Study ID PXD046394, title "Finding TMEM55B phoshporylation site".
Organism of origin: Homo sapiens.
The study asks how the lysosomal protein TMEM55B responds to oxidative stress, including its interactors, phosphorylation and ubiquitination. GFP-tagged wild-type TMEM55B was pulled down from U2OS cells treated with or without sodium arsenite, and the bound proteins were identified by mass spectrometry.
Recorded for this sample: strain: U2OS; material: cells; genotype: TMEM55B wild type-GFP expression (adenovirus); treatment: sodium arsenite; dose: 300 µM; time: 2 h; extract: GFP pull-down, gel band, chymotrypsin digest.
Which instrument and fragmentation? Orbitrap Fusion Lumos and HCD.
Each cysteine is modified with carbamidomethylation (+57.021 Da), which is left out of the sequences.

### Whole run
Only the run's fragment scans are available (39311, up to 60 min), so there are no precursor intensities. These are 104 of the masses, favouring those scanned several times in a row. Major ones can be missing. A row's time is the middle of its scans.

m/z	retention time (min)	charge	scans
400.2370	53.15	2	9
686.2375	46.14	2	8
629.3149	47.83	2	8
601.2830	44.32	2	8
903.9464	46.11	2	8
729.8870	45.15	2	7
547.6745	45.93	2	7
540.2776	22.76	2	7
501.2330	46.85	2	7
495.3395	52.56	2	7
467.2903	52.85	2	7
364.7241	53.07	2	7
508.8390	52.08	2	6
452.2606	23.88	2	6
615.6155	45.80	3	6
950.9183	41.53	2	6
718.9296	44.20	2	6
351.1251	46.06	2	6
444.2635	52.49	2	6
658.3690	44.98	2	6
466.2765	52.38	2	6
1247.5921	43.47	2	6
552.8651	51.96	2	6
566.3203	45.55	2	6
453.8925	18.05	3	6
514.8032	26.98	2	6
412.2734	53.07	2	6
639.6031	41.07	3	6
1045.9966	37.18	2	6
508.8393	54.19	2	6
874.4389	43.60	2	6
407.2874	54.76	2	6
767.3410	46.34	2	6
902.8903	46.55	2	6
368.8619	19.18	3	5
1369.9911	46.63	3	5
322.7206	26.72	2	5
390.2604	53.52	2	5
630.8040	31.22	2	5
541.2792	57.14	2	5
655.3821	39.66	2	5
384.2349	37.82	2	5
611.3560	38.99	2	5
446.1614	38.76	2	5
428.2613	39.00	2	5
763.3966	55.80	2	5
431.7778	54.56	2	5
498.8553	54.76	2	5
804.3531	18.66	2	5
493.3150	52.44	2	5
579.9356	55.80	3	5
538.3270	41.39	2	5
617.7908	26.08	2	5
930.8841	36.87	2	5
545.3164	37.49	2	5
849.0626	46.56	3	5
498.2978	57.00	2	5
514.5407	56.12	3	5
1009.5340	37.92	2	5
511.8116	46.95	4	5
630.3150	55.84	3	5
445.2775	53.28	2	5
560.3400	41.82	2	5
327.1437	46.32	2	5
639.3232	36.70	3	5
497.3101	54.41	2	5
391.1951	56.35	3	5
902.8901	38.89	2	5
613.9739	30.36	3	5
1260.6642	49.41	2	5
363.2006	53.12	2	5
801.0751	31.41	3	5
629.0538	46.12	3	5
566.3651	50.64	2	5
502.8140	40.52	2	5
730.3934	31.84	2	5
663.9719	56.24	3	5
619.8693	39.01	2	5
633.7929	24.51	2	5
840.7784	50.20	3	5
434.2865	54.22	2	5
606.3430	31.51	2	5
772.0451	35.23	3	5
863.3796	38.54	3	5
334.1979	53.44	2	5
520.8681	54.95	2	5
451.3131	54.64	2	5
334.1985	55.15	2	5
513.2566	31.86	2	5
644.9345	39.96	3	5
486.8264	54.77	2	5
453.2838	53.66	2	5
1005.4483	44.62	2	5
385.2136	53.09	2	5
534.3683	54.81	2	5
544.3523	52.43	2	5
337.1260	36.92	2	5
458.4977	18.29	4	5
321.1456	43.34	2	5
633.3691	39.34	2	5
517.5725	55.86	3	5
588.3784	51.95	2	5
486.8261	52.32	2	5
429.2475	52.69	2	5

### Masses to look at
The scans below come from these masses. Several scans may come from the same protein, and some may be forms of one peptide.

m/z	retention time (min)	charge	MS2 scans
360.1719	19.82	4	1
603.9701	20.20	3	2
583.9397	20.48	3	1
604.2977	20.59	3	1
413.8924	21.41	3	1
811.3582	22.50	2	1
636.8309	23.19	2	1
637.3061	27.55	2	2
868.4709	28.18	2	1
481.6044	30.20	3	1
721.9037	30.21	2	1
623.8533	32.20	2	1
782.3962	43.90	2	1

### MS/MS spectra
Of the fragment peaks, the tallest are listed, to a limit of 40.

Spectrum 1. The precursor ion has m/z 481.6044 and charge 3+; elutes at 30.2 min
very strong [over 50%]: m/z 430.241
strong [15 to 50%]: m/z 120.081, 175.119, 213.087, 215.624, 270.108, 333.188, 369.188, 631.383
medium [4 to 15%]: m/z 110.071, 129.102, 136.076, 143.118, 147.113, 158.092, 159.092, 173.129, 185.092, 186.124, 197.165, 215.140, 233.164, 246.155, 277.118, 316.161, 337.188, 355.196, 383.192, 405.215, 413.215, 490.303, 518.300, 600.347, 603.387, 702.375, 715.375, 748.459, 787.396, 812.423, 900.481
Peak assignments: y1 +R (175.12), y2 +A (246.16), y3 +S (333.19), y4 +P (430.24), y4^2 (215.62), y6 +GL (600.35), y7 +D (715.38), y8 +P (812.42), b3 +KFE (405.22), b4 +I (518.30), b5 +L (631.38), b8 +PDG (900.48), y1-NH3 (158.09), y3-NH3 (316.16), y4-NH3 (413.22), a4 (490.30), a5 (603.39), internal PS (185.09), internal PD (213.09), internal PDG (270.11), internal FE (277.12), internal GLPS (355.20), internal LPDG (383.19), F immonium (120.08)
Candidates:
- KFEILPDGLPSAR | very high

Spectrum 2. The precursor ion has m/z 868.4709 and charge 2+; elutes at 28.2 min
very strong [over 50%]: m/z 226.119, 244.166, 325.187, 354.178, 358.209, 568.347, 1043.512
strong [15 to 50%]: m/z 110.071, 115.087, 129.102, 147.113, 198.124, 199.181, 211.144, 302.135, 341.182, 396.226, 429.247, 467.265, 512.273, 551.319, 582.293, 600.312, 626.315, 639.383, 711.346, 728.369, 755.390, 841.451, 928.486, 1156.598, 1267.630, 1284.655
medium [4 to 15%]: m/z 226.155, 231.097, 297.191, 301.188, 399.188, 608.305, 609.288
Peak assignments: y1 +K (147.11), y2 +P (244.17), y3 +G (301.19), y4 +G (358.21), y5 +A (429.25), y7 +GN (600.31), y8 +Q (728.37), y9 +I (841.45), y10 +S (928.49), y11 +D (1043.51), y12 +L (1156.60), y13 +Q (1284.66), y15^2 +PQ (755.39), y1-H2O (129.10), y2-H2O (226.16), y4-NH3 (341.18), y8-NH3 (711.35), y13-NH3 (1267.63), a2 (199.18), internal PQ-CO (198.12), internal LP (211.14), internal PQ (226.12), internal PQQ (354.18), internal LPQQ (467.27), internal PQQLD (582.29)
Candidates:
- ILPQQLDSIQGNAGGPK | very high

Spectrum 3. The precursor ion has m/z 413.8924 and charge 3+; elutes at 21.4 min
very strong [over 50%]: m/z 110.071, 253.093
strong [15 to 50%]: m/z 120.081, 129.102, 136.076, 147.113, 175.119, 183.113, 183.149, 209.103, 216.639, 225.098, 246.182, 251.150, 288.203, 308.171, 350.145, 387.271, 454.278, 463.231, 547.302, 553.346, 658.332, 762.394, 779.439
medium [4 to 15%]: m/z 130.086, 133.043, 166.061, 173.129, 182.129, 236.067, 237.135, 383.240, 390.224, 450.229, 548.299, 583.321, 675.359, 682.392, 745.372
Peak assignments: y1 +R (175.12), y2 +L (288.20), y3 +V (387.27), y4 +C (547.30), y5 +Q (675.36), y6 +S (762.39), y7^2 +H (450.23), y5-NH3 (658.33), y6-NH3 (745.37), H immonium (110.07), C(cam) immonium (133.04)
Candidates:
- QVLHSQCVLR | very high
Probable second peptide in the scan: DHPLPEVAHVK (3+), giving y1 (147.11), y2 (246.18), b2 (253.09), b3 (350.15), y3 (383.24), y4 (454.28), b4 (463.23), y5 (553.35), y6 (682.39), y7 (779.44)

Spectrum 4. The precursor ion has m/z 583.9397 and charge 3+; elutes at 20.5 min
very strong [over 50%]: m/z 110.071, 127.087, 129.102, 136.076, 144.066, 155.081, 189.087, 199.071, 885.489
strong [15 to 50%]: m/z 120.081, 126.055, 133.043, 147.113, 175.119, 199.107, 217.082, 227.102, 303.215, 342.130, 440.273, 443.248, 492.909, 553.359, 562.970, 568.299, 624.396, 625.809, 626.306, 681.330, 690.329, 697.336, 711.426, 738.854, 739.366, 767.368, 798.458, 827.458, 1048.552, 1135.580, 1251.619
Peak assignments: y1 +K (147.11), y2 +R (303.22), y3 +H (440.27), y4 +I (553.36), y5 +A (624.40), y6 +S (711.43), y7 +S (798.46), y8 +S (885.49), y8^2 (443.25), y9 +Y (1048.55), y10 +S (1135.58), y10^2 (568.30), y11^2 +D (625.81), y12^2 +E (690.33), y13^2 +P (738.85), y13^3 (492.91), y14^2 +G (767.37), b2 +DT (217.08), y1-H2O (129.10), y12-H2O^2 (681.33), b2-H2O (199.07), a2 (189.09), internal GP-CO (127.09), internal GP (155.08), internal PE-CO (199.11), internal PE (227.10), internal PED (342.13), H immonium (110.07), Y immonium (136.08), y11^2+i (626.31)
Candidates:
- DTGPEDSYSSSAIHRK | very high

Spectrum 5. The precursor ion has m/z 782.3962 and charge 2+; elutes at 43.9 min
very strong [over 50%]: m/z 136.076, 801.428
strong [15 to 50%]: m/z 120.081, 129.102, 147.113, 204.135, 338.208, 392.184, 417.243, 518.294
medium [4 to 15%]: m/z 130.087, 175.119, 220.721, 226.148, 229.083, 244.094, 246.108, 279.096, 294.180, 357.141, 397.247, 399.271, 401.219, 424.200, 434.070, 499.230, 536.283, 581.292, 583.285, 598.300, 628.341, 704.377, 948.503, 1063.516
Peak assignments: y1 +K (147.11), y2 +G (204.14), y4 +NV (417.24), y5 +T (518.29), y6 +W (704.38), y7 +P (801.43), y7^2 (401.22), y8 +F (948.50), y9 +D (1063.52), b3 +(pyro)-QLL (338.21), y1-H2O (129.10), y1-NH3 (130.09), internal YD (279.10), internal LYD (392.18), internal PWTN (499.23), internal PWTNV (598.30), F immonium (120.08), Y immonium (136.08)
Candidates:
- (pyro)-QLLYDFPWTNVGK | very high

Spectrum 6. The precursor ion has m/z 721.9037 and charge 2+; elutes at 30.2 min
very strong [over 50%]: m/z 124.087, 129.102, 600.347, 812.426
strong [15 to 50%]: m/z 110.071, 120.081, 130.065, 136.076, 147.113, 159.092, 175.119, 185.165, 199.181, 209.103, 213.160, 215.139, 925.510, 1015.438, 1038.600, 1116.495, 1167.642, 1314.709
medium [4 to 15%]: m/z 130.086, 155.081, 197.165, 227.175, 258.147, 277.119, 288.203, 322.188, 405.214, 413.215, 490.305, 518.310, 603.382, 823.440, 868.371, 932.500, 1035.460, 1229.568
Same neutral mass as scan 1, at another charge and at about the same time. Recurring here: scan 1's b3, y1, y6 and y8.
Peak assignments: y1 +R (175.12), y6 (600.35), y8 +PD (812.43), y9 +L (925.51), y10 +I (1038.60), y11 +E (1167.64), y12 +F (1314.71), b3 +KFE (405.21), y4-NH3 (413.22), F immonium (120.08)
Candidates:
- KFEILPDGLPSAR | very high

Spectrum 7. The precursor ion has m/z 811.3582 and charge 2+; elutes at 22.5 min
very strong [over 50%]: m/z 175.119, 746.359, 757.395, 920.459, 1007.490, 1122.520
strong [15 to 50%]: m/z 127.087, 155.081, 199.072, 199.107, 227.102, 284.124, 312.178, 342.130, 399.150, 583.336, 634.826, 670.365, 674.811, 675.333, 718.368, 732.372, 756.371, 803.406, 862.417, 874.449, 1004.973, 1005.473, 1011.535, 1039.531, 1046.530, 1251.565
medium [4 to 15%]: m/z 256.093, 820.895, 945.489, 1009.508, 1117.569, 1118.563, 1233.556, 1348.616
Relative to scan 4, the neutral mass is about 128.10 Da lighter. Shifted by that mass: scan 4's y2 to 175.12 (y1 here), y3 to 312.18 (y2 here), y6 to 583.34 (y5 here), y7 to 670.37 (y6 here), y8 to 757.40 (y7 here).
Peak assignments: y1 +R (175.12), y2 +H (312.18), y5 +SAI (583.34), y6 +S (670.37), y7 +S (757.40), y8 +Y (920.46), y9 +S (1007.49), y10 +D (1122.52), y11 +E (1251.57), y12 +P (1348.62), y12^2 (674.81), y11-H2O (1233.56), b2-H2O (199.07), b3-H2O (256.09), internal GP-CO (127.09), internal GP (155.08), internal PE-CO (199.11), internal PE (227.10), internal GPE (284.12), internal PED (342.13), internal GPED (399.15)
Candidates:
- DTGPEDSYSSSAIHR | very high
Probable second peptide in the scan: VASGSTATAAAGPSCALK (2+), giving b8 (675.33), y7 (732.37), y8 (803.41), y9 (874.45), y10 (945.49), y11 (1046.53), y12 (1117.57)

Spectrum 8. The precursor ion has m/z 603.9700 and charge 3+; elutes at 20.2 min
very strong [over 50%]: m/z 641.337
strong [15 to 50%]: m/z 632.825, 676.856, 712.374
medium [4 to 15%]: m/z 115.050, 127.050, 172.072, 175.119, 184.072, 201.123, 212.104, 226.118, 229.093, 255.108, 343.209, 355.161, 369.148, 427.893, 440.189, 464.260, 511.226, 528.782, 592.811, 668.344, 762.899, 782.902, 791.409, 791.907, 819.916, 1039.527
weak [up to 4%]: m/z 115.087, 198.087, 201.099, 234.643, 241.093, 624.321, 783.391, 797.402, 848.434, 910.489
Peak assignments: y1 +R (175.12), y3 +PA (343.21), y8^2 (464.26), y9^2 +E (528.78), y10^2 +Q (592.81), y11^2 +P (641.34), y12^2 +A (676.86), y13^2 +A (712.37), y14^2 +T (762.90), y15^2 +G (791.41), y16^2 +G (819.92), y17^2 +G (848.43), b2 +GG (115.05), b3 +G (172.07), b4 +G (229.09), y7-NH3 (797.40), y8-NH3 (910.49), y9-NH3 (1039.53), y11-NH3^2 (632.83), y12-NH3^2 (668.34), y15-NH3^2 (782.90), b6-H2O (369.15), b7-H2O (440.19), b8-H2O (511.23), a4 (201.10), internal PQ (226.12), internal PQE (355.16), y15^2+i (791.91)
Candidates:
- GGGGGTAAPQELNNSRPAR | very high

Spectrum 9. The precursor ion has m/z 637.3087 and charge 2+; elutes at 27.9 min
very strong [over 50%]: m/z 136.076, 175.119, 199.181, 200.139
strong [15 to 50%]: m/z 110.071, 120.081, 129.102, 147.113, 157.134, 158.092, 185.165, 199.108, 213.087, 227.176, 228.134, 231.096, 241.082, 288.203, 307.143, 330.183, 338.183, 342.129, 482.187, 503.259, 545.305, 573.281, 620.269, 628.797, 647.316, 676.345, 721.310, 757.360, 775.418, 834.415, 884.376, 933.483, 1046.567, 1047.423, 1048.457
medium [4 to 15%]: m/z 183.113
Peak assignments: y1 +R (175.12), y5 (620.27), y6 +T (721.31), y7 +Y (884.38), b2 +LI (227.18), y1-NH3 (158.09), a2 (199.18), p-NH3^2 (628.80), Y immonium (136.08)
Candidates:
- LIYYTGCPMR | very high

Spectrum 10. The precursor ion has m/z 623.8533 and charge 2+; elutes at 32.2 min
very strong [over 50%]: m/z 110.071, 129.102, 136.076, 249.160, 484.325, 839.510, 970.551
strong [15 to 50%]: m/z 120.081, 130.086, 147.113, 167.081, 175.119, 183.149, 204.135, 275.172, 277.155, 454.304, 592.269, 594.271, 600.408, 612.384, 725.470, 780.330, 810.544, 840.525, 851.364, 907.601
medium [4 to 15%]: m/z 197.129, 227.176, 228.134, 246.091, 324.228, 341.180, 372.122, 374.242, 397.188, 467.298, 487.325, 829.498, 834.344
Peak assignments: y1 +R (175.12), y4 +PVL (484.33), y5 +Q (612.38), y6 +L (725.47), y7 +N (839.51), y8 +M (970.55), b2 +LY (277.16), y4-NH3 (467.30), a2 (249.16), internal PV (197.13), internal NL (228.13), internal MN (246.09), Y immonium (136.08)
Candidates:
- LYMNLQPVLR | very high

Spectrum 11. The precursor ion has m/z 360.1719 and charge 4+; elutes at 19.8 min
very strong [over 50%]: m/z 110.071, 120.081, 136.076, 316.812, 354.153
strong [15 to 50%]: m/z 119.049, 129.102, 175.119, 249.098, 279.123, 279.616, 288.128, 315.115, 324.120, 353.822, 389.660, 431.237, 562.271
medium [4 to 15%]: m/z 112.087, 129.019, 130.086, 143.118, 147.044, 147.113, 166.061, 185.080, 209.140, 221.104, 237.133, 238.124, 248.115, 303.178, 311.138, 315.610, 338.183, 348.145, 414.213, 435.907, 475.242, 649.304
Peak assignments: y1 +R (175.12), y2 +Y (338.18), y3 +H (475.24), y3^2 (238.12), y4 +S (562.27), y5 +S (649.30), H immonium (110.07), R-NH3 immonium (112.09), F immonium (120.08), Y immonium (136.08)
Candidates:
- YVHQNFSSHYR | very high

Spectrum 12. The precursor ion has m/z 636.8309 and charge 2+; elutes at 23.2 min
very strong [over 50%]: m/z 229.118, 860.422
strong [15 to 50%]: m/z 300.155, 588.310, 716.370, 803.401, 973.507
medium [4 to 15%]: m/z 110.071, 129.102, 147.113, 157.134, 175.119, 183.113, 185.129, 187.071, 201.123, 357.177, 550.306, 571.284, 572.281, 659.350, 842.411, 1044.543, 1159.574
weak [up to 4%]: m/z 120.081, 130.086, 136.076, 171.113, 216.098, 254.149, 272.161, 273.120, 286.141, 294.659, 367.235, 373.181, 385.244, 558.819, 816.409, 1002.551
Peak assignments: y1 +R (175.12), y5 (588.31), y6 +A (659.35), y7 +G (716.37), y8 +S (803.40), y9 +G (860.42), y10 +L (973.51), y11 +A (1044.54), y12 +D (1159.57), b2 +ID (229.12), b3 +A (300.16), y3-NH3 (373.18), y5-NH3 (571.28), y9-H2O (842.41), a2 (201.12), a3 (272.16), internal AL-CO (157.13), internal LG (171.11), internal AL (185.13), internal DA (187.07), internal SQ (216.10), internal GSGA (273.12), internal PTS (286.14), internal DALG (357.18)
Candidates:
- IDALGSGAPTSQR | very high

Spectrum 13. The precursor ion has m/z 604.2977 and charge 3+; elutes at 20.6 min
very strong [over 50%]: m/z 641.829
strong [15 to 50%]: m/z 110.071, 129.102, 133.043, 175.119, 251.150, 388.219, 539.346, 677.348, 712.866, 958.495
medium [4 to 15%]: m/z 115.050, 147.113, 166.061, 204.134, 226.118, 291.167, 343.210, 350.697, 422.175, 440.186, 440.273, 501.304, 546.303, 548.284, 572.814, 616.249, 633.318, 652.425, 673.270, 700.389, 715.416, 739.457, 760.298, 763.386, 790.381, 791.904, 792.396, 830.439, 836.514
Against scan 8, this peptide measures about 0.98 Da heavier. Shared peaks include that scan's b2, y1 and y3. Moved by the same mass, divided by the ion's charge: scan 8's y11^2 to 641.83, y12^2 to 677.35, y13^2 to 712.87, y14^2 to 763.39, y15^2 to 791.90.
Peak assignments: y1 +R (175.12), y3 +PA (343.21), y6 +NSR (700.39), y6^2 (350.70), y11^2 (641.83), y12^2 +A (677.35), y13^2 +A (712.87), y14^2 +T (763.39), y15^2 +G (791.90), b2 +GG (115.05), y11-NH3^2 (633.32), b7-H2O (440.19), internal PQ (226.12)
Candidates:
- GGGGGTAAPQELN(deam)NSRPAR | high

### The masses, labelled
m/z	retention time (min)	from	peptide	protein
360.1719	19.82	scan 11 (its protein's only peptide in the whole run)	YVHQNFSSHYR	RAB38 (rests on one peptide)
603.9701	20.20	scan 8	GGGGGTAAPQELNNSRPAR	CUEDC1
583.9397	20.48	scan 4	DTGPEDSYSSSAIHRK	FRMD6
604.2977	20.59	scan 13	GGGGGTAAPQELN(deam)NSRPAR	CUEDC1
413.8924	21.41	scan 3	QVLHSQCVLR	FRMD6
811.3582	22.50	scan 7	DTGPEDSYSSSAIHR	FRMD6
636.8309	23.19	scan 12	IDALGSGAPTSQR	CUEDC1
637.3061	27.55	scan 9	LIYYTGCPMR	FRMD6
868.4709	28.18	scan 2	ILPQQLDSIQGNAGGPK	CUEDC1
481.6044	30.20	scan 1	KFEILPDGLPSAR	FRMD6
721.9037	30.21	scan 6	KFEILPDGLPSAR	FRMD6
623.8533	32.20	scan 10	LYMNLQPVLR	FRMD6
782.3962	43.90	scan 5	(pyro)-QLLYDFPWTNVGK	FRMD6

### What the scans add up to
- Scans 1, 3, 4, 5, 6, 7, 9 and 10: 7 peptides of FERM domain-containing protein 6 (FRMD6, Q96NE9). These scans cover residues 139-148, 267-279, 286-298, 300-309, 323-332 and 405-420 of its 622 residues.
- Scans 2, 8, 12 and 13: 3 peptides of CUE domain-containing protein 1 (CUEDC1, Q9NWM3). These scans cover residues 22-40, 156-168 and 188-204 of its 386 residues.